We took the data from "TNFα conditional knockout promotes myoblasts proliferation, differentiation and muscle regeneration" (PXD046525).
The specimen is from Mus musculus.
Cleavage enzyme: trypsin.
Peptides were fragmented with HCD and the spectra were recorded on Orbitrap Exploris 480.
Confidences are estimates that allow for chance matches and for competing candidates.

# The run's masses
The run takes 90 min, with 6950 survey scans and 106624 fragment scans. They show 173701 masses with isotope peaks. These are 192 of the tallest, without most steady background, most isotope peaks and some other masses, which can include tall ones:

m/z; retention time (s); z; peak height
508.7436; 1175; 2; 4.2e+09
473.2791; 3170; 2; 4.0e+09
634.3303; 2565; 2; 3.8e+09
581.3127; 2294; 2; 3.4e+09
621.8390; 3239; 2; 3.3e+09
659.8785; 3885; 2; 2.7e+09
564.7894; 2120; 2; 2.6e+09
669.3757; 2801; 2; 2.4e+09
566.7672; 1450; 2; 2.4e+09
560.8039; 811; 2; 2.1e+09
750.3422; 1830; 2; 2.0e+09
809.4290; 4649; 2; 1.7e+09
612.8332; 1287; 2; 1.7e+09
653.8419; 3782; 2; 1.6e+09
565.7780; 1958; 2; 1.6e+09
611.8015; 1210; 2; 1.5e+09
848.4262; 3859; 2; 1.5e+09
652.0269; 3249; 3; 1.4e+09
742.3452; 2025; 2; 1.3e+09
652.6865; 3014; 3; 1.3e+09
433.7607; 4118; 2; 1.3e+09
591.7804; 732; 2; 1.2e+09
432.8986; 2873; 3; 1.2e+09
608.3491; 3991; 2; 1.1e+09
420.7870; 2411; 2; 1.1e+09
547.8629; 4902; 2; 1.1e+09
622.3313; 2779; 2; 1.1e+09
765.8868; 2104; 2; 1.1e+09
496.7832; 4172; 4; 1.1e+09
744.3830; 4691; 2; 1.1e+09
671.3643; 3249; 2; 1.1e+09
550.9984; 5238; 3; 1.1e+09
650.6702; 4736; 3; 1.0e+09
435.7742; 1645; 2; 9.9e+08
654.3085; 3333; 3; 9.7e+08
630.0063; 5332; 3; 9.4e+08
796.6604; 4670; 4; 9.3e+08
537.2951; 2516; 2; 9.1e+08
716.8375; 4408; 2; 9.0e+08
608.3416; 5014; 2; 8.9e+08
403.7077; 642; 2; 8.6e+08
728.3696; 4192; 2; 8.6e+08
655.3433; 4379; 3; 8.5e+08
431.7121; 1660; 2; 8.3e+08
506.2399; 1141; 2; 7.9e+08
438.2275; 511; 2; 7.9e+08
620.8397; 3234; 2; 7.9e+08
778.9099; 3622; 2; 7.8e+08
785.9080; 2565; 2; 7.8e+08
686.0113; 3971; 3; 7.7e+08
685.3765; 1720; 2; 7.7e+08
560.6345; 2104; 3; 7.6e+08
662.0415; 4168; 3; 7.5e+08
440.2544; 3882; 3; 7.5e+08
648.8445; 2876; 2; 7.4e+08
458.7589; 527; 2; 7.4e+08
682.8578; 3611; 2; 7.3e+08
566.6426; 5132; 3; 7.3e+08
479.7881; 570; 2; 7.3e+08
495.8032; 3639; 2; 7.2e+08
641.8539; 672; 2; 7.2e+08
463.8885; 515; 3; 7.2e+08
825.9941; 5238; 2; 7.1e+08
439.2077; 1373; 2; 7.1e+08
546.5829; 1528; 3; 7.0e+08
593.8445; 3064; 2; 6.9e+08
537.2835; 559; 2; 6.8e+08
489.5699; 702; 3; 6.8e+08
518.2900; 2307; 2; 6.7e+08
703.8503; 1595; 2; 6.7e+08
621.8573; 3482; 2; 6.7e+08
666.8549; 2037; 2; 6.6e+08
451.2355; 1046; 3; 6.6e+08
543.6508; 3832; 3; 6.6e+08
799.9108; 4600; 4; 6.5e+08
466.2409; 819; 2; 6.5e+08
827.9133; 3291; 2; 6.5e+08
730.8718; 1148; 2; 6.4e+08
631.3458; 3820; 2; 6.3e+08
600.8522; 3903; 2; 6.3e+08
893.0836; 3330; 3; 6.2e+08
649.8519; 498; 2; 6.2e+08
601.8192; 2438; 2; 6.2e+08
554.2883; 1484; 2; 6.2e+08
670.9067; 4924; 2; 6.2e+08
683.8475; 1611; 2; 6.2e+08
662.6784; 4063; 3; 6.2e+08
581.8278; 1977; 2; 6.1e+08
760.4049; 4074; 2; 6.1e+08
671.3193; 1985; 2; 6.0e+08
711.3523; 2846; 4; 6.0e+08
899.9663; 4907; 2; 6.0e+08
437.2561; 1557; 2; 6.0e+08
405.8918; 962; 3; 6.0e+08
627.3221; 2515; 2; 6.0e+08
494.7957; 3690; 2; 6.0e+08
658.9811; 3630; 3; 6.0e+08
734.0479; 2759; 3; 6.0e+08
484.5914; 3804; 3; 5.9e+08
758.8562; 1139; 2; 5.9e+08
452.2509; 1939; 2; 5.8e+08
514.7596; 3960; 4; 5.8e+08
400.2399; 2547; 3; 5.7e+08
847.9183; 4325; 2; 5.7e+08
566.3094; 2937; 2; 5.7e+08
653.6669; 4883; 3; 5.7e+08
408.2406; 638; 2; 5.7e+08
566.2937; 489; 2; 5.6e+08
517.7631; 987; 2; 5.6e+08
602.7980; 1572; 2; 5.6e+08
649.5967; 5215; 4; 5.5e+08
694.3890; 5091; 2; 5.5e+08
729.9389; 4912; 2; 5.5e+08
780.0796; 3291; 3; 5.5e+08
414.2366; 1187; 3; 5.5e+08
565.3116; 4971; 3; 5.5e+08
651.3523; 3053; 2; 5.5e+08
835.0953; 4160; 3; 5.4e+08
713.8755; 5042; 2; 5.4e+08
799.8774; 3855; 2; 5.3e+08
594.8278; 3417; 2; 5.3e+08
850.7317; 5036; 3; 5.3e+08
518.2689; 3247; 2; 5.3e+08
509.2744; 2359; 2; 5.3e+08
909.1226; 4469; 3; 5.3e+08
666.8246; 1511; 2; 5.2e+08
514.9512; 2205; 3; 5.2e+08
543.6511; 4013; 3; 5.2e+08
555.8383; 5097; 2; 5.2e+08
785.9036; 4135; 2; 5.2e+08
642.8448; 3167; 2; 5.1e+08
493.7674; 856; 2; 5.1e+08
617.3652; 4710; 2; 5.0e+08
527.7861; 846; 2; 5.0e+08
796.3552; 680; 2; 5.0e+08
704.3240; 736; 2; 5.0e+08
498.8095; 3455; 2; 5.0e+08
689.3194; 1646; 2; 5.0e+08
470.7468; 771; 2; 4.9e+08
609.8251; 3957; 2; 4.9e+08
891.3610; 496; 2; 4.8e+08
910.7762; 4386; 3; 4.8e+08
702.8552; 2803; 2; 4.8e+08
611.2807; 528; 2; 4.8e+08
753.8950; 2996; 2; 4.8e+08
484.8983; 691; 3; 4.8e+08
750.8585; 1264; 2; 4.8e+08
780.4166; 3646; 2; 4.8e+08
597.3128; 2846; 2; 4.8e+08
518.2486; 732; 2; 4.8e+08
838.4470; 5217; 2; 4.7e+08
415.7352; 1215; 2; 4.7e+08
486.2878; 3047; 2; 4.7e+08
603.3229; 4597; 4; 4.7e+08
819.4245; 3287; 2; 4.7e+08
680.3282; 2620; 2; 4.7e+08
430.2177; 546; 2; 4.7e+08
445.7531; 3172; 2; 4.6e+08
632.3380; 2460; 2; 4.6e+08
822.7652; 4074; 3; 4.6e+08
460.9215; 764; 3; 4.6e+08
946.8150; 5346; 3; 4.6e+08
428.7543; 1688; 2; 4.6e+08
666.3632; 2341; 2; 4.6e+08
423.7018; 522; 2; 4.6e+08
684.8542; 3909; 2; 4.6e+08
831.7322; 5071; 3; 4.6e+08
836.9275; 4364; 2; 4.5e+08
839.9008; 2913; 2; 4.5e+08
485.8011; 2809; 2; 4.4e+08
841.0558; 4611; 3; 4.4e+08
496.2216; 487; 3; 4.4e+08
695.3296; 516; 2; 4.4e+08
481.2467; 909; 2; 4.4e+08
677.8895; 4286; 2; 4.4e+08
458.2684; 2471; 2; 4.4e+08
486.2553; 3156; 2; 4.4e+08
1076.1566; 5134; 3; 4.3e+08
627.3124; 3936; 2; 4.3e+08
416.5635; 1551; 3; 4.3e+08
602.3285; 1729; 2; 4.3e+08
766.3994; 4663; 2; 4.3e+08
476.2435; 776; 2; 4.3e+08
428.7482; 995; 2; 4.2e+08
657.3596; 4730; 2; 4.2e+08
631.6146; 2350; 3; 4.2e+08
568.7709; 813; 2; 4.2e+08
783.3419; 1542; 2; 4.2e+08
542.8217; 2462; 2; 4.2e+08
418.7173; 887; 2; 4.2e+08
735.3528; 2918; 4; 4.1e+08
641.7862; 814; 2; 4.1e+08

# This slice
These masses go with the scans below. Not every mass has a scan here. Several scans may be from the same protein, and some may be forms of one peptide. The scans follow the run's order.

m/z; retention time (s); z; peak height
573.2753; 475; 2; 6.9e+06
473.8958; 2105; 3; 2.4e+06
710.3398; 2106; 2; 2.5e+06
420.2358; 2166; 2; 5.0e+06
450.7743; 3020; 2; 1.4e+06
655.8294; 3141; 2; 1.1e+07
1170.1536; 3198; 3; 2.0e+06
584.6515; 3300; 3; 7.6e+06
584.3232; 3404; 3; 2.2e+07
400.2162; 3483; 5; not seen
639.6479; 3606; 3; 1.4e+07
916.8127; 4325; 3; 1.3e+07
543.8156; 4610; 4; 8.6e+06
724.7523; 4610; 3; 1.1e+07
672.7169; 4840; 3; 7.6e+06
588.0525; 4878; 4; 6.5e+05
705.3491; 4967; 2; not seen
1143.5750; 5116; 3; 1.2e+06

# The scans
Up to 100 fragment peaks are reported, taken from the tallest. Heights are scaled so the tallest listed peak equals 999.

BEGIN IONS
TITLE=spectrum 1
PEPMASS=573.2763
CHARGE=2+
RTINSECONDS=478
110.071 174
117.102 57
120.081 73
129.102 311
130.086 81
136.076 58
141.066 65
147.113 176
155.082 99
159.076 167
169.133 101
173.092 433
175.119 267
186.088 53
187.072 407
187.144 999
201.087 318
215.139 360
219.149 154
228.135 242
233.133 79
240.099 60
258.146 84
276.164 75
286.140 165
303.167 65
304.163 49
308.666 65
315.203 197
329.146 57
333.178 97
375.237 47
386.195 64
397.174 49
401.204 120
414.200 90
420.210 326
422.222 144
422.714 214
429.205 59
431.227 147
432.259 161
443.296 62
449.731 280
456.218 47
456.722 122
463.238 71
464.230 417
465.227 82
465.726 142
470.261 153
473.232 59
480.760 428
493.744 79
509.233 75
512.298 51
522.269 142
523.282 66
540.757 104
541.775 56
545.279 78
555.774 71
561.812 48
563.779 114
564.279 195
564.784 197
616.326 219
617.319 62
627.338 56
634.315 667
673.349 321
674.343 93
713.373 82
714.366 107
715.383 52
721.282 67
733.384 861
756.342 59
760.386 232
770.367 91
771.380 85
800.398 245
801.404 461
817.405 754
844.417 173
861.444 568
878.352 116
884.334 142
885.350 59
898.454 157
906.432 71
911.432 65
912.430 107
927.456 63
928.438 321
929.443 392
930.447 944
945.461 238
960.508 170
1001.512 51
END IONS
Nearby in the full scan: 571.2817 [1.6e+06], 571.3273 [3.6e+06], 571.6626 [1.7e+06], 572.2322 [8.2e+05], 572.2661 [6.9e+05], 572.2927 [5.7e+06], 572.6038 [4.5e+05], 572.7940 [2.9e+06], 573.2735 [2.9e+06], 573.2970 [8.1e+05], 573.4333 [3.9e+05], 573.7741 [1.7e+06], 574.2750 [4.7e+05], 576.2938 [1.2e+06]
Candidates:
1. AEQGSGPVSGEK (confidence 99%)
Protein: Collagen alpha-3(VI) chain (Col6a3, E9PWQ3)
Peak identities: 817.405 is y9, 173.092 is a2, 464.230 is y10-H2O 2+, 420.210 is y4, 673.349 is y7, 928.438 is y10-NH3, 201.087 is b2, 129.102 is y1-H2O, 945.461 is y10, 760.386 is y8, 616.326 is y6, 564.784 is precursor-H2O 2+ isotope, 564.279 is precursor-H2O 2+, 147.113 is y1, 333.178 is y3, 258.146 is y2-H2O, 130.086 is y1-NH3, 308.666 is y6 2+, 927.456 is y10-H2O, 473.232 is y10 2+, 329.146 is b3
Probable co-eluting peptide: GEVQVSDKER (2+), giving 175.119 is y1, 187.072 is b2, 286.140 is b3, 304.163 is y2, 414.200 is b4, 432.259 is y3, 634.315 is y5, 733.384 is y6, 861.444 is y7, 960.508 is y8

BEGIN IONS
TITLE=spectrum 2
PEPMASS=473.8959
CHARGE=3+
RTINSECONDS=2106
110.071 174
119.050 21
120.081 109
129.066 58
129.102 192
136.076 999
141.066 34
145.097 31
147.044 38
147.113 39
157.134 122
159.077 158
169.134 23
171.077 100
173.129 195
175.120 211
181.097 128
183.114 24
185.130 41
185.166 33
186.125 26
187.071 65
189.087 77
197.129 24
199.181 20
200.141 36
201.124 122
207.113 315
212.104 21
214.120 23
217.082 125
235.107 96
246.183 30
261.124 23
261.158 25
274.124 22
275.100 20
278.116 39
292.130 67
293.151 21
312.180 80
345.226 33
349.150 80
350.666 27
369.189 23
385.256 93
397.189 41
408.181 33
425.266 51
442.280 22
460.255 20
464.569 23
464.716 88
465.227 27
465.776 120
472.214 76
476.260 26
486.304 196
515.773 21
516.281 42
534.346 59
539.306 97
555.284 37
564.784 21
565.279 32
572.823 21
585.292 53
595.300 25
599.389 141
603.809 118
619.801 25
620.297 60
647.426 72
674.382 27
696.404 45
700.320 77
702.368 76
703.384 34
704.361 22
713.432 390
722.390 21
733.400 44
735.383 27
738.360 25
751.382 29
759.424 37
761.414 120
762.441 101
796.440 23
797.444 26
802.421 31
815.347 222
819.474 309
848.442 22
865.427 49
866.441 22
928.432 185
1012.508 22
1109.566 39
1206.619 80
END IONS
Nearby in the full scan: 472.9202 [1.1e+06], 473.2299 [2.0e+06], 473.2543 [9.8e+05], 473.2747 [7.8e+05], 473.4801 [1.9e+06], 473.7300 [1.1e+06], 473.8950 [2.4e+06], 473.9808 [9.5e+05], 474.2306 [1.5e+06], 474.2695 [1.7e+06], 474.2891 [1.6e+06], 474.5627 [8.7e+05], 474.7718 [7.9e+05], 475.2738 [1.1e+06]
Candidates:
1. YQTVIDDIC[Carbamidomethyl]HR (confidence 99%)
Protein: Squalene synthase (Fdft1, P53798)
Peak identities: 136.076 is imm(Y), 815.347 is y6, 175.120 is y1, 928.432 is y7, 110.071 is imm(H), 464.716 is y7 2+, 312.180 is y2, 700.320 is y5, 472.214 is y3, 292.130 is b2, 620.297 is y10-NH3 2+, 585.292 is y4, 408.181 is y6 2+, 350.666 is y5 2+, 619.801 is y10-H2O 2+, 274.124 is b2-H2O, 564.784 is y9 2+, 293.151 is y4 2+, 275.100 is b2-NH3

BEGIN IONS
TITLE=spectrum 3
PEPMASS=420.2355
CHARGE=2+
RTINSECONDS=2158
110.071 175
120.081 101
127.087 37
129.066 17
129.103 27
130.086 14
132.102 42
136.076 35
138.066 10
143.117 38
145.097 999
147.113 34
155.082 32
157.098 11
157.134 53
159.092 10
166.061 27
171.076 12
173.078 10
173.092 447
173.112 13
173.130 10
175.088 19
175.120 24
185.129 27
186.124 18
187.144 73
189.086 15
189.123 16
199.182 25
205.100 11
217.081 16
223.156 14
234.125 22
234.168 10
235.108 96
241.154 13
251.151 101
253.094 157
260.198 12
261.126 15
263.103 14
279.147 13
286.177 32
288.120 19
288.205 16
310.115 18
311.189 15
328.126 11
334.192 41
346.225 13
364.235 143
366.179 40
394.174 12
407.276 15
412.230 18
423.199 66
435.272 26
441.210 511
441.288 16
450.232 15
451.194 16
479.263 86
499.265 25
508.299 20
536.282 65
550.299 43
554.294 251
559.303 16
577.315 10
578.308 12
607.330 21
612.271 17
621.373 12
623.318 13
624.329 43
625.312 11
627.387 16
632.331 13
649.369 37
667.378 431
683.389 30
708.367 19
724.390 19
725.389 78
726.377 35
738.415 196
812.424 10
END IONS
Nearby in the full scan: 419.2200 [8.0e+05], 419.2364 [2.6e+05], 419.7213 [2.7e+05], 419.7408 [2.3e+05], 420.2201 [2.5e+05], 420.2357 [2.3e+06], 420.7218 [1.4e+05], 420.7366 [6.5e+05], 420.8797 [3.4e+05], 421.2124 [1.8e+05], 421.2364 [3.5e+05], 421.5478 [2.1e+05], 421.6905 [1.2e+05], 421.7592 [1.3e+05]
Candidates:
1. TALIHDGL (confidence 99%)
Protein: Small ribosomal subunit protein eS12 (Rps12, P63323)
Peak identities: 145.097 is a2, 441.210 is y4, 173.092 is b2, 667.378 is y6, 554.294 is y5, 738.415 is y7, 110.071 is imm(H), 253.094 is internal-HD, 364.235 is internal-LIH, 251.151 is internal-IH, 479.263 is internal-LIHD, 423.199 is y4-H2O, 536.282 is y5-H2O, 157.134 is internal-AL-CO, 132.102 is y1, 334.192 is y6 2+, 366.179 is internal-IHD, 649.369 is y6-H2O, 286.177 is b3, 155.082 is b2-H2O, 185.129 is internal-AL, 435.272 is internal-ALIH, 708.367 is b7, 310.115 is internal-HDG, 189.123 is y2, 223.156 is internal-IH-CO

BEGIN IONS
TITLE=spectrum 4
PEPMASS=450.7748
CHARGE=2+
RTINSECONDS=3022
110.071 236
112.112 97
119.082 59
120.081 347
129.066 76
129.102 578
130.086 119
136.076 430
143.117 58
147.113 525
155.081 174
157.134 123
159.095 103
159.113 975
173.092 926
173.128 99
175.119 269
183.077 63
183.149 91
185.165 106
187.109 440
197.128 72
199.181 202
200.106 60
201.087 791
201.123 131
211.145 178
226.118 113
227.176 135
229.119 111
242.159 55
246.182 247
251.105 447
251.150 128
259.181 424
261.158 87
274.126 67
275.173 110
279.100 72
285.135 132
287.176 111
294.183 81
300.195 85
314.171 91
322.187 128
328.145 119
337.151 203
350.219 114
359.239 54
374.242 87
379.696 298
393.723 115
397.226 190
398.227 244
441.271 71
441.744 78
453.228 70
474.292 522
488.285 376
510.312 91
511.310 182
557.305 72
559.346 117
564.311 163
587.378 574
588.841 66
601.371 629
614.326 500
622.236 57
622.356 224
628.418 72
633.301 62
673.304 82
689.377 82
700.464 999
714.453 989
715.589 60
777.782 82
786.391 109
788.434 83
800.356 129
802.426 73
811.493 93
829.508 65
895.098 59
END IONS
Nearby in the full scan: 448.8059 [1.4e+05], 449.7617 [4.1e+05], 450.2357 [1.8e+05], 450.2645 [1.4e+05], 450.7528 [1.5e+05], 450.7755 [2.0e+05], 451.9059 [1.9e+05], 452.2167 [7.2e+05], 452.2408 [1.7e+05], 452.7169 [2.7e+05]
Candidates:
1. AEILN[Deamidated]LVK (confidence 95%)
Protein: Collagen alpha-3(VI) chain (Col6a3, E9PWQ3)
Peak identities: 700.464 is y6, 173.092 is a2, 201.087 is b2, 129.102 is y1-H2O, 587.378 is y5, 147.113 is y1, 474.292 is y4, 246.182 is y2, 130.086 is y1-NH3, 811.493 is y7-H2O, 314.171 is b3, 441.271 is internal-LN[Deamidated]LV, 829.508 is y7, 183.077 is b2-H2O

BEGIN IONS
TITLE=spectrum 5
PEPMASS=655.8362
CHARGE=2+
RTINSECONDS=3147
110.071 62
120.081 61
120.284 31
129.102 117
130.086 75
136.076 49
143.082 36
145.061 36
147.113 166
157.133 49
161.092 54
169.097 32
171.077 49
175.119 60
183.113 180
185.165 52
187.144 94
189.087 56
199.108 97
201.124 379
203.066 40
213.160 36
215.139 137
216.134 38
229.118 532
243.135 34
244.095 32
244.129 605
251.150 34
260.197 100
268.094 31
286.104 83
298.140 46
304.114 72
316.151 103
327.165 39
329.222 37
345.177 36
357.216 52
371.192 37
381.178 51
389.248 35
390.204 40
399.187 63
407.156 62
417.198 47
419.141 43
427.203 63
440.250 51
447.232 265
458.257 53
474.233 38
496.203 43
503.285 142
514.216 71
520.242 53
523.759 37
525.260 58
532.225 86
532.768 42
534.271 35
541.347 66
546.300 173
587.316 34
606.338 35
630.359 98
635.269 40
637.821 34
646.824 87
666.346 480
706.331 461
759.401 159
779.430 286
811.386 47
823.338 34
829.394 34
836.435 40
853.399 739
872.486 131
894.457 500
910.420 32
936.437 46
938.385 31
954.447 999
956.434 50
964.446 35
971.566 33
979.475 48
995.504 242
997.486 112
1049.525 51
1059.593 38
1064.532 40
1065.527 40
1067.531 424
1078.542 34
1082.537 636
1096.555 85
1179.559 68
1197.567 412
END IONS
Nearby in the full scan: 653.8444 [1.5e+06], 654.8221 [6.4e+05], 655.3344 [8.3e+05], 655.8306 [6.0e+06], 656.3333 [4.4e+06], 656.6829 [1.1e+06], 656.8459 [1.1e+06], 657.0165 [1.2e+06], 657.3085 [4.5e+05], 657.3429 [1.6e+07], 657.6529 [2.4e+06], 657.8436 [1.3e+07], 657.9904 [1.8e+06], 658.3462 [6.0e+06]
Candidates:
1. SGVLTFC[Carbamidomethyl]VGTNR (confidence 90%)
Protein: Collagen alpha-3(VI) chain (Col6a3, E9PWQ3)
Peak identities: 954.447 is y8, 853.399 is y7, 244.129 is b3, 706.331 is y6, 1067.531 is y9, 447.232 is y4, 546.300 is y5, 646.824 is precursor-H2O 2+, 427.203 is y7 2+, 120.081 is imm(F), 175.119 is y1, 525.260 is y9-H2O 2+, 458.257 is b5, 357.216 is b4, 440.250 is b5-H2O, 1049.525 is y9-H2O, 936.437 is y8-H2O, 216.134 is a3, 329.222 is a4, 145.061 is b2, 534.271 is y9 2+, 587.316 is b6-H2O
Probable co-eluting peptide: LDSTDIYNELK (2+), giving 147.113 is y1, 229.118 is b2, 260.197 is y2, 316.151 is b3, 417.198 is b4, 503.285 is y4, 532.225 is b5, 666.346 is y5, 779.430 is y6, 894.457 is y7, 995.504 is y8, 1082.537 is y9, 1197.567 is y10

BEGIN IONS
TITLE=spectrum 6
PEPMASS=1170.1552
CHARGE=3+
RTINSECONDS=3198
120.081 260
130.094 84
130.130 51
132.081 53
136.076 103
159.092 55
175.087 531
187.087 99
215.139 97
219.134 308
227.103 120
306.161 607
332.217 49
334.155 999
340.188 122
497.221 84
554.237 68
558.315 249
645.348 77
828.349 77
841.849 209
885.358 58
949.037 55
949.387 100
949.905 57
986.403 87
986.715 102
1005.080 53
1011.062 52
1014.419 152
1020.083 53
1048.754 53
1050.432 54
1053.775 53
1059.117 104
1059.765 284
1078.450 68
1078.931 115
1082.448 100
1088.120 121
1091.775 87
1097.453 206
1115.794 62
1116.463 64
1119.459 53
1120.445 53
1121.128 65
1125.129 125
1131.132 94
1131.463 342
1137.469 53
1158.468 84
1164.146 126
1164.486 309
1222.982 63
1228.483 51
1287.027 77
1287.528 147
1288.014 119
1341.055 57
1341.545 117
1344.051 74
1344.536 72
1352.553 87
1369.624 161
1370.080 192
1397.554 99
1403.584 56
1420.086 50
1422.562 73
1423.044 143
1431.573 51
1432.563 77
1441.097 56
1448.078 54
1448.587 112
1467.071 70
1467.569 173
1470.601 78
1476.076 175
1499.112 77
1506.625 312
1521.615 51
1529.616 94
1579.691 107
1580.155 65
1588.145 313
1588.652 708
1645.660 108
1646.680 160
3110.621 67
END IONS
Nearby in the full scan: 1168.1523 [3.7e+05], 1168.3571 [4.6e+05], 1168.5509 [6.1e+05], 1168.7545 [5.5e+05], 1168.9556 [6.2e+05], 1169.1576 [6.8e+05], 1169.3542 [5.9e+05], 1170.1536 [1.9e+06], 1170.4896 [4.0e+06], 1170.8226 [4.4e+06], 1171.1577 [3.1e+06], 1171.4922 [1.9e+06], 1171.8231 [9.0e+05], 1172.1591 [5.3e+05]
Candidates:
1. FWYGGC[Carbamidomethyl]GGNENRFHSQEEC[Carbamidomethyl]EKMC[Carbamidomethyl]SPELTV (confidence 99%)
Protein: a variant or close relative of Collagen alpha-3(VI) chain (Col6a3, E9PWQ3)
Peak identities: 334.155 is b2, 1588.652 is y27 2+ isotope, 306.161 is a2, 1588.145 is y27 2+, 1506.625 is y26 2+, 1164.486 is precursor-NH3 3+, 219.134 is y2, 120.081 is imm(F), 558.315 is y5, 841.849 is b14 2+, 1476.076 is b24 2+, 1467.569 is b24-NH3 2+, 1287.528 is b21 2+ isotope, 1164.146 is precursor-H2O 3+, 340.188 is internal-PEL, 227.103 is internal-PE, 1645.660 is b27 2+, 136.076 is imm(Y), 949.387 is b16 2+, 215.139 is internal-LT, 1352.553 is b22 2+, 497.221 is b3, 1158.468 is b19 2+, 1432.563 is b23 2+, 645.348 is y6, 1287.027 is b21 2+, 1344.051 is b22-NH3 2+, 1467.071 is b24-H2O 2+, 1078.450 is b18 2+, 554.237 is b4, 1121.128 is y28 3+, 1222.982 is b20 2+, 885.358 is b15 2+, 1341.055 is y22 2+, 1441.097 is y24-NH3 2+, 159.092 is imm(W), 332.217 is y3

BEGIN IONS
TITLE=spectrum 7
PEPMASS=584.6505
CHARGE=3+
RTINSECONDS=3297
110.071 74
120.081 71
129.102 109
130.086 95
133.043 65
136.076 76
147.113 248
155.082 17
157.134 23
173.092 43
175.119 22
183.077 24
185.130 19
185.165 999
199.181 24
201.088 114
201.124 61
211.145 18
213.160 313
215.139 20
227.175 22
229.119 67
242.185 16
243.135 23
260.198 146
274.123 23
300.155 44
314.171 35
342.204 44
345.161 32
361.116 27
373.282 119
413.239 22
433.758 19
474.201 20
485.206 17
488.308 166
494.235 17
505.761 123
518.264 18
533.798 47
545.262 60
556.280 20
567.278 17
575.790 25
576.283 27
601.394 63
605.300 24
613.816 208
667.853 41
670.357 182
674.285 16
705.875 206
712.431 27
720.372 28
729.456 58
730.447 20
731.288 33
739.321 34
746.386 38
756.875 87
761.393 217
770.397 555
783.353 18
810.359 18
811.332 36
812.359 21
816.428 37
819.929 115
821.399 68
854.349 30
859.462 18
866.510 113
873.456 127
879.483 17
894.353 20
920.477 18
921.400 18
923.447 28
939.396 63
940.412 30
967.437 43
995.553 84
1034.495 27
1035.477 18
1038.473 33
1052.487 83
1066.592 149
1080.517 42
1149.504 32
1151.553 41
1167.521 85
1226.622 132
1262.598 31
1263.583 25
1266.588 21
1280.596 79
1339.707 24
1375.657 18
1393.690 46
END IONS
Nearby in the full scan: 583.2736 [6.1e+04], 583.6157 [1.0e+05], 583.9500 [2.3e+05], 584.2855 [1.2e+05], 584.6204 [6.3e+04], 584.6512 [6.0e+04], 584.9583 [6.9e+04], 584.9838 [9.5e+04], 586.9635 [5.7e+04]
Candidates:
1. LVEALC[Carbamidomethyl]AEHQIN[Deamidated]LIK (confidence 99%)
Protein: Small ribosomal subunit protein eS12 (Rps12, P63323)
Peak identities: 185.165 is a2, 770.397 is y13 2+, 213.160 is b2, 147.113 is y1, 761.393 is y13-H2O 2+, 613.816 is y10 2+, 705.875 is y12 2+, 670.357 is y11 2+, 488.308 is y4, 1066.592 is y9, 260.198 is y2, 1226.622 is y10, 373.282 is y3, 819.929 is y14 2+, 201.088 is internal-EA, 866.510 is y7, 129.102 is y1-H2O, 130.086 is y1-NH3, 995.553 is y8, 110.071 is imm(H), 229.119 is internal-VE, 133.043 is imm(C(cam)), 601.394 is y5, 201.124 is internal-VE-CO, 729.456 is y6, 533.798 is y9 2+, 342.204 is b3, 300.155 is internal-VEA, 173.092 is internal-EA-CO, 1151.553 is b10, 314.171 is internal-EAL, 345.161 is internal-ALC[Carbamidomethyl], 576.283 is b10 2+, 361.116 is internal-C[Carbamidomethyl]AE, 712.431 is y6-NH3, 605.300 is y10-NH3 2+, 1339.707 is y11, 199.181 is internal-LI-CO, 183.077 is internal-EA-H2O, 157.134 is internal-AL-CO, 274.123 is internal-LC[Carbamidomethyl], 413.239 is b4, 227.175 is internal-LI, 474.201 is internal-EALC[Carbamidomethyl], 433.758 is y7 2+, 185.130 is internal-AL, 567.278 is b10-H2O 2+, 494.235 is internal-HQIN[Deamidated], 242.185 is y2-H2O

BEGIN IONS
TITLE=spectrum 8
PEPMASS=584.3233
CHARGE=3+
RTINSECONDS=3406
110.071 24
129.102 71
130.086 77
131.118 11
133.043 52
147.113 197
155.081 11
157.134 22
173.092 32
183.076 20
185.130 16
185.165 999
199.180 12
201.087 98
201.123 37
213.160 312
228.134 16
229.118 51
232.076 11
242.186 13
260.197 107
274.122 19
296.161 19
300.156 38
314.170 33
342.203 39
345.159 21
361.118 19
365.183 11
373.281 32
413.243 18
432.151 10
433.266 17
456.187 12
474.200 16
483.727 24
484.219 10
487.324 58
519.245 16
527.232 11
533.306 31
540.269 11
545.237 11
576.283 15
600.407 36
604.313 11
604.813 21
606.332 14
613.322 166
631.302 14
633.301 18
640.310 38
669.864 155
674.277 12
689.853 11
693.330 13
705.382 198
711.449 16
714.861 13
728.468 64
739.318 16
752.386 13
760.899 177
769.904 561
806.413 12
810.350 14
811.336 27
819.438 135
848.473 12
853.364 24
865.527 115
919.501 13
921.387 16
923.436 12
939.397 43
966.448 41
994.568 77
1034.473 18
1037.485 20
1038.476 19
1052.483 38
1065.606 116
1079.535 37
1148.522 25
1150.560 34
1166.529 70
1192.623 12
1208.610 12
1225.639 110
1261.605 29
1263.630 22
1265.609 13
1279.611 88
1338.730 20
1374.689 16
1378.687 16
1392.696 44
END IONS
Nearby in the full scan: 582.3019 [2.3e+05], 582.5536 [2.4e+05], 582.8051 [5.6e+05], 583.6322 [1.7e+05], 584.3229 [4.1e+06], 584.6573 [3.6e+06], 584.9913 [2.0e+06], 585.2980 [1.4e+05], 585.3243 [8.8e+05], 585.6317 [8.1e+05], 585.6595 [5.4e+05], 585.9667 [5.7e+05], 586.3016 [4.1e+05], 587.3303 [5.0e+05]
Against scan 7, this peptide measures about 0.98 Da lighter. Shared peaks include that scan's b2, b3, b4, b10 2+, y1, y2 and y3. Moved by the same mass, divided by the ion's charge: scan 7's y4 to 487.324, y5 to 600.407, y6 to 728.468, y7 to 865.527, y7 2+ to 433.266.
Candidates:
1. LVEALC[Carbamidomethyl]AEHQINLIK (confidence 99%)
Protein: Small ribosomal subunit protein eS12 (Rps12, P63323)
Peak identities: 185.165 is a2, 769.904 is y13 2+, 213.160 is b2, 705.382 is y12 2+, 147.113 is y1, 760.899 is y13-H2O 2+, 613.322 is y10 2+, 669.864 is y11 2+, 819.438 is y14 2+, 1065.606 is y9, 865.527 is y7, 1225.639 is y10, 260.197 is y2, 201.087 is internal-EA, 994.568 is y8, 130.086 is y1-NH3, 129.102 is y1-H2O, 728.468 is y6, 487.324 is y4, 133.043 is imm(C(cam)), 229.118 is internal-VE, 342.203 is b3, 300.156 is internal-VEA, 201.123 is internal-VE-CO, 600.407 is y5, 314.170 is internal-EAL, 173.092 is internal-EA-CO, 373.281 is y3, 533.306 is y9 2+, 110.071 is imm(H), 157.134 is internal-AL-CO, 345.159 is internal-ALC[Carbamidomethyl], 604.813 is y10-NH3 2+, 183.076 is internal-EA-H2O, 1338.730 is y11, 361.118 is internal-C[Carbamidomethyl]AE, 296.161 is internal-EAL-H2O, 274.122 is internal-LC[Carbamidomethyl], 413.243 is b4, 433.266 is y7 2+, 228.134 is internal-IN, 1378.687 is b12, 474.200 is internal-EALC[Carbamidomethyl], 185.130 is internal-AL, 576.283 is b10 2+, 242.186 is y2-H2O, 1208.610 is y10-NH3, 604.313 is y10-H2O 2+, 232.076 is internal-C[Carbamidomethyl]A

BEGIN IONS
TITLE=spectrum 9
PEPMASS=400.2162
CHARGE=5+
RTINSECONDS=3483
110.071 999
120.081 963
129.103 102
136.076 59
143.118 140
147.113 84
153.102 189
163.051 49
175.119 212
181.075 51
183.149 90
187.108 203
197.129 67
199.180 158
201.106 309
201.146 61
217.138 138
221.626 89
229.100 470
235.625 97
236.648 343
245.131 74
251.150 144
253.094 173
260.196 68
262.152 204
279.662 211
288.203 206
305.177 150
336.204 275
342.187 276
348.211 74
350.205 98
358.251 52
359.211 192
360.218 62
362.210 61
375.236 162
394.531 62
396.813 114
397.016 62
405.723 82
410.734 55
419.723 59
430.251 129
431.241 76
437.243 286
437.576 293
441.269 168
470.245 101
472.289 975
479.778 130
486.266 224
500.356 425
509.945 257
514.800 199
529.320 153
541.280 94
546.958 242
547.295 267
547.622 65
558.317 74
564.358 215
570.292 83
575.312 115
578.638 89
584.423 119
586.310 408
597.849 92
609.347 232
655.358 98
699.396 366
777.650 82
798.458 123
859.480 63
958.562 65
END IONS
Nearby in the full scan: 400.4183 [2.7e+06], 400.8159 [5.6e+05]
Candidates:
1. PMIQAFDHVVHLHPLSR (confidence 99%)
Protein: Nucleolar protein 6 (Nol6, Q8R5K4)
Peak identities: 110.071 is imm(H), 472.289 is y4, 120.081 is imm(F), 229.100 is b2, 236.648 is y4 2+, 201.106 is a2, 437.576 is y11 3+ isotope, 437.243 is y11 3+, 342.187 is b3, 336.204 is internal-HVV, 509.945 is y13 3+, 609.347 is y5, 486.266 is y12 3+, 175.119 is y1, 262.152 is y2, 253.094 is internal-DH, 375.236 is y3, 529.320 is y9 2+, 305.177 is y5 2+, 251.150 is internal-HL, 217.138 is internal-MI-CO, 479.778 is y8 2+, 430.251 is y7 2+, 396.813 is precursor-NH3 5+, 470.245 is b4, 655.358 is y11 2+, 541.280 is b5, 597.849 is y10 2+, 245.131 is internal-MI, 958.562 is y8, 859.480 is y7, 397.016 is precursor-NH3 5+ isotope

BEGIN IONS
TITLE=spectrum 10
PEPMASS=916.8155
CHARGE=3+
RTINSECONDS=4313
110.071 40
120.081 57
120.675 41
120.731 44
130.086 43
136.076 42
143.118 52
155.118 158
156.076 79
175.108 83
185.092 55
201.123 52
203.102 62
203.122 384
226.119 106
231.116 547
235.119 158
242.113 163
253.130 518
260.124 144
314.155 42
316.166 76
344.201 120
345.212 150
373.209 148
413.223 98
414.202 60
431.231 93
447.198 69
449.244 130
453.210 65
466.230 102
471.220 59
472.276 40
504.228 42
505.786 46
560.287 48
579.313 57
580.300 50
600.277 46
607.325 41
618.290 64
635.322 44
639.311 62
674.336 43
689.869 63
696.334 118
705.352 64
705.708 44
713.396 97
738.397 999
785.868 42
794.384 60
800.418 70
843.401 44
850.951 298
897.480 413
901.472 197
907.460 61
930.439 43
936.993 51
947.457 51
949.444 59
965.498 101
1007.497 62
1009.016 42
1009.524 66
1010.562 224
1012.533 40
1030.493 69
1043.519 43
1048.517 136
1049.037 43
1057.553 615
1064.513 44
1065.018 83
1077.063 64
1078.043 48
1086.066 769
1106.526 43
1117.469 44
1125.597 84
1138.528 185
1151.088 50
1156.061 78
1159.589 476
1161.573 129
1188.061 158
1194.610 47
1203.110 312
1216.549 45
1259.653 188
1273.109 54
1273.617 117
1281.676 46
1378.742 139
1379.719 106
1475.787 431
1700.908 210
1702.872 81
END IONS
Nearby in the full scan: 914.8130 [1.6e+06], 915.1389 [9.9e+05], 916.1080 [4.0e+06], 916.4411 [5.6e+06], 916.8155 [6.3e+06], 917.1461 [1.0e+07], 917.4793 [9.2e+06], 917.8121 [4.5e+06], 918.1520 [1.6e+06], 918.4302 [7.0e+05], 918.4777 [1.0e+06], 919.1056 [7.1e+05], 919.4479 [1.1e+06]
Candidates:
1. VMLSFGPSGATPQPPGVDLPSPSRPEK (confidence 90%)
Protein: Collagen alpha-3(VI) chain (Col6a3, E9PWQ3)
Peak identities: 738.397 is y14 2+, 1086.066 is y22 2+, 1057.553 is y21 2+, 231.116 is b2, 1159.589 is y23 2+, 1475.787 is y14, 897.480 is y8, 203.122 is a2, 1203.110 is y24 2+, 850.951 is y16 2+, 1010.562 is y9, 1700.908 is y16, 901.472 is y17 2+, 1259.653 is y25 2+, 242.113 is internal-GPS, 373.209 is y3, 1378.742 is y13, 1048.517 is b11, 449.244 is y8 2+, 344.201 is b3, 1273.617 is b13, 226.119 is internal-PQ, 466.230 is internal-PPGVD, 965.498 is y19 2+, 413.223 is b4-H2O, 713.396 is y6, 431.231 is b4, 1125.597 is y10, 800.418 is y7, 1030.493 is b11-H2O, 1009.524 is y20 2+ isotope, 1077.063 is y22-H2O 2+, 689.869 is y13 2+, 414.202 is internal-PSGAT, 579.313 is internal-PPGVDL, 120.081 is imm(F), 185.092 is internal-PS, 201.123 is internal-LS, 947.457 is b10, 936.993 is y18 2+, 1151.088 is y23-NH3 2+, 560.287 is b5-H2O, 1194.610 is y24-NH3 2+, 505.786 is y9 2+, 1281.676 is y12, 635.322 is b6, 130.086 is y1-NH3, 1049.037 is y21-NH3 2+, 1009.016 is y20 2+, 607.325 is a6

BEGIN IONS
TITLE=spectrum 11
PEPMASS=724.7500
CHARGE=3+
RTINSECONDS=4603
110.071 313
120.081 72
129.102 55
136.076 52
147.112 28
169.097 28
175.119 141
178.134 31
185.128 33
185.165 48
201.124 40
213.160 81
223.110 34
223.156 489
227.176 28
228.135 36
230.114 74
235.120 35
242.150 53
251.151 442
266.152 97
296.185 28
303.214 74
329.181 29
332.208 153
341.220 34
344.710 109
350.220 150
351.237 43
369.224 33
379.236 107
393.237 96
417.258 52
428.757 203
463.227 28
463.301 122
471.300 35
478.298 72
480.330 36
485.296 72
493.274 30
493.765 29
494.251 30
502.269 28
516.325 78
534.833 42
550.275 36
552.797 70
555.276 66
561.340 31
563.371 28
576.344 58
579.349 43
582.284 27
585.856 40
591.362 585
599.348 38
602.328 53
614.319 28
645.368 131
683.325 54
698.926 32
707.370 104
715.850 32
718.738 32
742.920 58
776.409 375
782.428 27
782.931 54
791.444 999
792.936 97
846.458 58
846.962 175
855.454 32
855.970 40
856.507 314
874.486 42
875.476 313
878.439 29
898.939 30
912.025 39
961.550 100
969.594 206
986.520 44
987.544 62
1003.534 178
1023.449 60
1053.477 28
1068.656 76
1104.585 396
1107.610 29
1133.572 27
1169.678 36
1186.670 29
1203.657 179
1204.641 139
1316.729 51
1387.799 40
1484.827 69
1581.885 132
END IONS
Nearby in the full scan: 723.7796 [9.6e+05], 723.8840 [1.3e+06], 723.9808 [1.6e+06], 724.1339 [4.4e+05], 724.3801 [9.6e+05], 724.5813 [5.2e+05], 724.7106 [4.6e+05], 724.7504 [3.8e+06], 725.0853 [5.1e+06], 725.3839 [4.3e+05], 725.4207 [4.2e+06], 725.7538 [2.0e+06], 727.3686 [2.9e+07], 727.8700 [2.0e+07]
Candidates:
1. HIVLQPPAIVTQVMEVNKR (confidence 99%)
Protein: Collagen alpha-3(VI) chain (Col6a3, E9PWQ3)
Peak identities: 791.444 is y14 2+, 591.362 is b5, 223.156 is a2, 251.151 is b2, 1104.585 is y9, 776.409 is y6, 856.507 is b8, 110.071 is imm(H), 875.476 is y7, 969.594 is b9, 428.757 is b8 2+, 1203.657 is y10, 1003.534 is y8, 846.962 is y15-NH3 2+, 332.208 is b3-H2O, 350.220 is b3, 175.119 is y1, 1581.885 is y14, 645.368 is y5, 463.301 is b4, 344.710 is b6 2+, 379.236 is internal-PPAI, 961.550 is y17 2+, 266.152 is internal-PPA, 393.237 is b7 2+, 213.160 is internal-IV, 516.325 is y4, 1068.656 is b10, 230.114 is internal-TQ, 303.214 is y2, 485.296 is b9 2+, 552.797 is y9 2+, 1484.827 is y13, 576.344 is b11-H2O 2+, 742.920 is y13 2+, 846.458 is y15-H2O 2+, 782.931 is y14-NH3 2+, 242.150 is internal-LQ, 602.328 is y10 2+, 417.258 is y3, 1316.729 is y11, 185.165 is internal-IV-CO, 986.520 is y8-NH3, 579.349 is internal-PPAIVT, 534.833 is b10 2+, 201.124 is internal-VT, 912.025 is y16 2+, 228.135 is internal-QV, 341.220 is internal-VLQ, 185.128 is internal-AI, 698.926 is b13 2+, 718.738 is precursor-H2O 3+, 493.274 is y8-H2O 2+, 493.765 is y8-NH3 2+, 329.181 is internal-VTQ, 563.371 is a5, 502.269 is y8 2+, 169.097 is internal-PA, 296.185 is b5 2+, 782.428 is y14-H2O 2+

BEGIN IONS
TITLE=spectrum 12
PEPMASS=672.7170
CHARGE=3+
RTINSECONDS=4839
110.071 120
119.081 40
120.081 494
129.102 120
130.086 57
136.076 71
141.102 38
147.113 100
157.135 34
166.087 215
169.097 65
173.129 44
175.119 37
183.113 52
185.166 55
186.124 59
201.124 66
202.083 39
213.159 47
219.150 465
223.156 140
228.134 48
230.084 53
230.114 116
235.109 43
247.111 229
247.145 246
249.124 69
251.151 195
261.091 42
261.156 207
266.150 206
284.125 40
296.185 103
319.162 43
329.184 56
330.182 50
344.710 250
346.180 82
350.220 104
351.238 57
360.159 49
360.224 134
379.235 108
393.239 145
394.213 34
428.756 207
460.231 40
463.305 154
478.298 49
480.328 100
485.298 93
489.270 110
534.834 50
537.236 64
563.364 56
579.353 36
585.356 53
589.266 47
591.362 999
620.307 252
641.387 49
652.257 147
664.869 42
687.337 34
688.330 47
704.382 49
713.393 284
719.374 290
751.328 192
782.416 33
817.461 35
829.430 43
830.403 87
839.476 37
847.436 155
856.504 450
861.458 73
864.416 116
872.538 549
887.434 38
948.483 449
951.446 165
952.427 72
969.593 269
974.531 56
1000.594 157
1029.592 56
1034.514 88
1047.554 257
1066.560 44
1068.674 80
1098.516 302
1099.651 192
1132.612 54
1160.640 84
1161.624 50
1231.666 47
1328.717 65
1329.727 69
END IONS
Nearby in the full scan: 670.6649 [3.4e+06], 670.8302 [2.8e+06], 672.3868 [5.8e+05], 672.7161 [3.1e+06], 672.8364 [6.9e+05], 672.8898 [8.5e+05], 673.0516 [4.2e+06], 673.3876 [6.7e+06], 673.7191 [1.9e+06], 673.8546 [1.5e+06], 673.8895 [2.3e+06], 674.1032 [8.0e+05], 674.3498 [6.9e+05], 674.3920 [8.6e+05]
Compared with scan 11, the neutral mass is about 156.10 Da lighter. Recurring here: scan 11's b5 2+, b6 2+, b7 2+, b8, b8 2+, b9, b9 2+ and b10 2+. Moved by the same mass: that scan's y2 to 147.113 (y1 here), y3 to 261.156 (y2 here), y4 to 360.224 (y3 here), y5 to 489.270 (y4 here), y6 to 620.307 (y5 here).
Candidates:
1. HIVLQPPAIVTQVMEVNK (confidence 99%)
Protein: Collagen alpha-3(VI) chain (Col6a3, E9PWQ3)
Peak identities: 591.362 is b5, 856.504 is b8, 948.483 is y8, 719.374 is y6, 713.393 is y13 2+, 969.593 is b9, 1047.554 is y9, 620.307 is y5, 344.710 is b6 2+, 428.756 is b8 2+, 261.156 is y2, 266.150 is internal-PPA, 251.151 is b2, 847.436 is y7, 463.305 is b4, 393.239 is b7 2+, 223.156 is a2, 360.224 is y3, 110.071 is imm(H), 129.102 is y1-H2O, 230.114 is internal-TQ, 489.270 is y4, 379.235 is internal-PPAI, 350.220 is b3, 296.185 is b5 2+, 147.113 is y1, 485.298 is b9 2+, 830.403 is y7-NH3, 1160.640 is y10, 1329.727 is y12 isotope, 201.124 is internal-VT, 169.097 is internal-PA, 1328.717 is y12, 130.086 is y1-NH3, 563.364 is a5, 329.184 is internal-VTQ, 185.166 is internal-IV-CO, 585.356 is b11 2+, 183.113 is internal-VT-H2O, 534.834 is b10 2+, 360.159 is internal-VME, 704.382 is y13-H2O 2+, 228.134 is internal-QV, 1231.666 is y11, 213.159 is internal-IV, 173.129 is internal-VT-CO, 829.430 is y7-H2O, 664.869 is y12 2+, 261.091 is internal-ME, 141.102 is internal-PA-CO, 839.476 is b8-NH3, 579.353 is internal-PPAIVT

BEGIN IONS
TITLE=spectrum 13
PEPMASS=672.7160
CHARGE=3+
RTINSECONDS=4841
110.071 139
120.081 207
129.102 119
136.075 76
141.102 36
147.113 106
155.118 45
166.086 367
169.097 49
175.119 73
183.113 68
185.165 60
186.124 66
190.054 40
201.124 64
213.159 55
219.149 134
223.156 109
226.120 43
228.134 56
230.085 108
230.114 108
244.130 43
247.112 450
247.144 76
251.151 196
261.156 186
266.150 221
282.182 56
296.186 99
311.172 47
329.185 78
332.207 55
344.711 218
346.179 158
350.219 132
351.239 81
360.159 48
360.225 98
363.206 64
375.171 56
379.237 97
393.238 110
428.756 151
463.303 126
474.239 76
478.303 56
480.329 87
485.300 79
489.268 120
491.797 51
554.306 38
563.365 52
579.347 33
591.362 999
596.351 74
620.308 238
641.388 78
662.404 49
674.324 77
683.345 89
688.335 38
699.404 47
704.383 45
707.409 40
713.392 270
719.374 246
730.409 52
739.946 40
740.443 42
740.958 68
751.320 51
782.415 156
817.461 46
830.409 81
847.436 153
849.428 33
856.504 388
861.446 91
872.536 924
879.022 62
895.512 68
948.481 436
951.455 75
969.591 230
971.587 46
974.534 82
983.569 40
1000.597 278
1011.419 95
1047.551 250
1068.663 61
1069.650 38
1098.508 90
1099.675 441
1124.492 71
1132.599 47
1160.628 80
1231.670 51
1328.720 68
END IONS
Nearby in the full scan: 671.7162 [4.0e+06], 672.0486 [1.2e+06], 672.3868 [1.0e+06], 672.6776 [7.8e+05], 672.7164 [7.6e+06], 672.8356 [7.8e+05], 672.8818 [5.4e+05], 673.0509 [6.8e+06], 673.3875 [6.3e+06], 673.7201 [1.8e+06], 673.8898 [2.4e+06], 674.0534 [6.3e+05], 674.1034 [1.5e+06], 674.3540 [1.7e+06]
The same precursor as scan 12 and at about the same time. Shared peaks include that scan's y6, y7, y8, y9, y10, y11, y12 and y13 2+.
Candidates:
1. HIVLQPPAIVTQVMEVNK (confidence 99%)
Protein: Collagen alpha-3(VI) chain (Col6a3, E9PWQ3)
Peak identities: 591.362 is b5, 948.481 is y8, 856.504 is b8, 713.392 is y13 2+, 1047.551 is y9, 719.374 is y6, 620.308 is y5, 969.591 is b9, 266.150 is internal-PPA, 344.711 is b6 2+, 251.151 is b2, 261.156 is y2, 847.436 is y7, 428.756 is b8 2+, 110.071 is imm(H), 350.219 is b3, 463.303 is b4, 489.268 is y4, 129.102 is y1-H2O, 393.238 is b7 2+, 223.156 is a2, 230.114 is internal-TQ, 147.113 is y1, 296.186 is b5 2+, 360.225 is y3, 379.237 is internal-PPAI, 830.409 is y7-NH3, 1160.628 is y10, 485.300 is b9 2+, 329.185 is internal-VTQ, 1328.720 is y12, 183.113 is internal-VT-H2O, 201.124 is internal-VT, 1068.663 is b10, 185.165 is internal-IV-CO, 478.303 is internal-PPAIV, 228.134 is internal-QV, 282.182 is internal-PAI, 332.207 is b3-H2O, 213.159 is internal-IV, 563.365 is a5, 1231.670 is y11, 169.097 is internal-PA, 360.159 is internal-VME, 311.172 is internal-VTQ-H2O, 704.383 is y13-H2O 2+, 226.120 is internal-QP, 244.130 is y2-NH3, 141.102 is internal-PA-CO, 579.347 is internal-PPAIVT
Probable co-eluting peptide: VM[Oxidation]VQPINLIFR (2+), giving 175.119 is y1, 247.112 is b2, 346.179 is b3, 474.239 is b4, 662.404 is y5, 872.536 is y7, 1000.597 is y8

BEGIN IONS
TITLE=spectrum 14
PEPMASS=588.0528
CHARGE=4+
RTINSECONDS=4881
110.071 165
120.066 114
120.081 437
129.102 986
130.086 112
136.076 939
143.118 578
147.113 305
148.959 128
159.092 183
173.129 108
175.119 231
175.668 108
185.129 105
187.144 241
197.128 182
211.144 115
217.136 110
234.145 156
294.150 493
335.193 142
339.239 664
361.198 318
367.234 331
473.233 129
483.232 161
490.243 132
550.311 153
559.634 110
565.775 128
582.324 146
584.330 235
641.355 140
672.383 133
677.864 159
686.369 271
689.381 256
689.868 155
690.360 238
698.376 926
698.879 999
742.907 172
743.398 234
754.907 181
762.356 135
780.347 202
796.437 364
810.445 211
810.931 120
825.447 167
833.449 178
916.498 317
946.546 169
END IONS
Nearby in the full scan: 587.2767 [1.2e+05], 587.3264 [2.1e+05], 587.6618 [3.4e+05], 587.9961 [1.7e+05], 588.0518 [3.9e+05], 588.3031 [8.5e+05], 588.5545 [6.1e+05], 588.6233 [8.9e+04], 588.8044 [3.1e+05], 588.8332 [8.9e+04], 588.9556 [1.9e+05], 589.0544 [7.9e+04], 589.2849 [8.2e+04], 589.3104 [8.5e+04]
Candidates:
1. KIPLLC[Carbamidomethyl]NFHTFLYDPEWR (confidence 90%)
Protein: Squalene synthase (Fdft1, P53798)
Peak identities: 136.076 is imm(Y), 339.239 is b3, 294.150 is y4 2+, 120.081 is imm(F), 361.198 is y2, 686.369 is b11 2+, 175.119 is y1, 159.092 is imm(W), 742.907 is b12 2+, 110.071 is imm(H), 490.243 is y3

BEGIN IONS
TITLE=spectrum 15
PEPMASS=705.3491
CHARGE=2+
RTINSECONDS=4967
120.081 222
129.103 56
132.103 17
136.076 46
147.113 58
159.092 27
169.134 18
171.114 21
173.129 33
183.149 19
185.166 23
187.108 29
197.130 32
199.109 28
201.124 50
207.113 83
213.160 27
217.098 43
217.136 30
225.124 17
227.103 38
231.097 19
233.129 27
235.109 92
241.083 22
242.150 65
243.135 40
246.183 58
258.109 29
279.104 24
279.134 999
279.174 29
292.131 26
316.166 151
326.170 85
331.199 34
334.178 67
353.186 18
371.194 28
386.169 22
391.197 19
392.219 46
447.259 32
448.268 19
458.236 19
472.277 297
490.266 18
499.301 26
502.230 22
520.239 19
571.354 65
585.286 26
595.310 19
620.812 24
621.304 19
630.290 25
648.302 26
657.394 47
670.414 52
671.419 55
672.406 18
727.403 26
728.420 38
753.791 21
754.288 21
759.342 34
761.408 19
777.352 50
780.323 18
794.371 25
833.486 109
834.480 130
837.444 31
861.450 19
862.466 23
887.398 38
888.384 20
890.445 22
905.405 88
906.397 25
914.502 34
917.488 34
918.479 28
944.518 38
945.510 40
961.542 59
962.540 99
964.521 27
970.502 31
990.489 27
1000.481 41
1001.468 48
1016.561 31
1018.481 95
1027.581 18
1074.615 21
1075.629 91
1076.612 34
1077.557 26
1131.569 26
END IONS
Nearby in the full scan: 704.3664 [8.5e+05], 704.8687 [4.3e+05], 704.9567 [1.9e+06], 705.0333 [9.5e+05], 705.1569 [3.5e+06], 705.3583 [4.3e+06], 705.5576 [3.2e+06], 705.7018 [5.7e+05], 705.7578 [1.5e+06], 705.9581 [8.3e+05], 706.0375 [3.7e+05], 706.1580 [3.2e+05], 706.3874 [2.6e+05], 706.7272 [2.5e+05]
Candidates:
1. SFGDLQEQILPY (confidence 99%)
Protein: Collagen alpha-3(VI) chain (Col6a3, E9PWQ3)
Peak identities: 279.134 is y2, 120.081 is imm(F), 1018.481 is b9, 235.109 is b2, 905.405 is b8, 207.113 is a2, 242.150 is internal-LQ, 777.352 is b7, 1001.468 is b9-NH3, 136.076 is imm(Y), 392.219 is y3, 217.098 is b2-H2O, 1000.481 is b9-H2O, 887.398 is b8-H2O, 759.342 is b7-H2O, 258.109 is internal-QE, 371.194 is internal-LQE, 990.489 is a9, 648.302 is b6, 1131.569 is b10, 292.131 is b3, 630.290 is b6-H2O, 386.169 is internal-QEQ, 502.230 is b5-H2O, 888.384 is b8-NH3, 520.239 is b5, 353.186 is internal-LQE-H2O

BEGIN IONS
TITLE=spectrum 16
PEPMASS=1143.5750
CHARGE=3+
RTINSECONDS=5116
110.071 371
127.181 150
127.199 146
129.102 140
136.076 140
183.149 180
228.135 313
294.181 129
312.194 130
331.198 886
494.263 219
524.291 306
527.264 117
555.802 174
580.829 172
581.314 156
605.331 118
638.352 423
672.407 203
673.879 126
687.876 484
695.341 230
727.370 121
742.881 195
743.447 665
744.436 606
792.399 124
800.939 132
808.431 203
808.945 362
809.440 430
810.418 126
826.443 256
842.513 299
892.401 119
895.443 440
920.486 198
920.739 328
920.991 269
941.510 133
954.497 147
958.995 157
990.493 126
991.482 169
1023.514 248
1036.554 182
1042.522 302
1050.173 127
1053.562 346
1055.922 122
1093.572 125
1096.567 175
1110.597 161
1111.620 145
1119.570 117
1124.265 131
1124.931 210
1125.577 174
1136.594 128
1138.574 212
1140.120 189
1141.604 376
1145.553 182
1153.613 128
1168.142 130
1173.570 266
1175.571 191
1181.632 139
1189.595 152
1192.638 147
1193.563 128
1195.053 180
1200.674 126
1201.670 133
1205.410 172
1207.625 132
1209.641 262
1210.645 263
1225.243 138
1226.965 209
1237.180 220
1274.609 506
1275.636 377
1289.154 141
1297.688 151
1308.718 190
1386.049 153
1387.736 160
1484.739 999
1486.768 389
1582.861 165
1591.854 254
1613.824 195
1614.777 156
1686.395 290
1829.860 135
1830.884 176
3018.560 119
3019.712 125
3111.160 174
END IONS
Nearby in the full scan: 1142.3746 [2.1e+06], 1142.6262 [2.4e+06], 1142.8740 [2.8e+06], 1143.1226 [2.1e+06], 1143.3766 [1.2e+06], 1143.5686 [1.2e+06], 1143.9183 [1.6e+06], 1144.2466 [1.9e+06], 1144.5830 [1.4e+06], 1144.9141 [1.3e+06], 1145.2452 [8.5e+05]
Candidates:
1. LSVGNQQVQVGVVQYSEEPITMFSLNSYPSK (confidence 99%)
Protein: Collagen alpha-3(VI) chain (Col6a3, E9PWQ3)
Peak identities: 1484.739 is y13, 331.198 is y3, 1274.609 is y11, 895.443 is y8, 1053.562 is b10, 1042.522 is y9, 1173.570 is y10, 1210.645 is b12 isotope, 1209.641 is b12, 826.443 is b8, 695.341 is y6, 494.263 is y4, 808.431 is y7, 742.881 is y13 2+, 1308.718 is b13, 1036.554 is b10-NH3, 1110.597 is b11, 581.314 is b6-H2O, 1614.777 is y29 2+, 954.497 is b9, 1192.638 is b12-NH3, 136.076 is imm(Y), 129.102 is y1-H2O, 1829.860 is y16, 312.194 is internal-PIT, 294.181 is internal-PIT-H2O, 1093.572 is b11-NH3, 727.370 is b7

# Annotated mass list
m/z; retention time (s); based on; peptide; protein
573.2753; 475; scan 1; AEQGSGPVSGEK; Col6a3
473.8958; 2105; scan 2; YQTVIDDIC[Carbamidomethyl]HR; Fdft1
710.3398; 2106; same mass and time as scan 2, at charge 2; YQTVIDDIC[Carbamidomethyl]HR; Fdft1
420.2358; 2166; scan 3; TALIHDGL; Rps12
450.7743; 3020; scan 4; AEILN[Deamidated]LVK; Col6a3
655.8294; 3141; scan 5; SGVLTFC[Carbamidomethyl]VGTNR; Col6a3
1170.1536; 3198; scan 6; FWYGGC[Carbamidomethyl]GGNENRFHSQEEC[Carbamidomethyl]EKMC[Carbamidomethyl]SPELTV; a variant or close relative of Col6a3
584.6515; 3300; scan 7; LVEALC[Carbamidomethyl]AEHQIN[Deamidated]LIK; Rps12
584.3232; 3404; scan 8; LVEALC[Carbamidomethyl]AEHQINLIK; Rps12
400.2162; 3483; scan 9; PMIQAFDHVVHLHPLSR; Nol6
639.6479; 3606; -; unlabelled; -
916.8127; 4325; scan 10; VMLSFGPSGATPQPPGVDLPSPSRPEK; Col6a3
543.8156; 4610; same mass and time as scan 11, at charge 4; HIVLQPPAIVTQVMEVNKR; Col6a3
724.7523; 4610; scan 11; HIVLQPPAIVTQVMEVNKR; Col6a3
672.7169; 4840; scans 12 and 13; HIVLQPPAIVTQVMEVNK; Col6a3
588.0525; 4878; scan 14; KIPLLC[Carbamidomethyl]NFHTFLYDPEWR; Fdft1
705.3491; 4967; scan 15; SFGDLQEQILPY; Col6a3
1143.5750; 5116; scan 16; LSVGNQQVQVGVVQYSEEPITMFSLNSYPSK; Col6a3

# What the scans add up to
- Scans 1, 4, 5, 6, 10, 11, 12, 13, 15 and 16: 9 peptides of Collagen alpha-3(VI) chain (Col6a3, E9PWQ3) or of its close relatives.
- Scans 2 and 14: 2 peptides of Squalene synthase (Fdft1, P53798). These scans cover residues 93-110 and 139-149 of its 416 residues.
- Scans 3, 7 and 8: 2 peptides of Small ribosomal subunit protein eS12 (Rps12, P63323). These scans cover residues 24-31 and 64-78 of its 132 residues.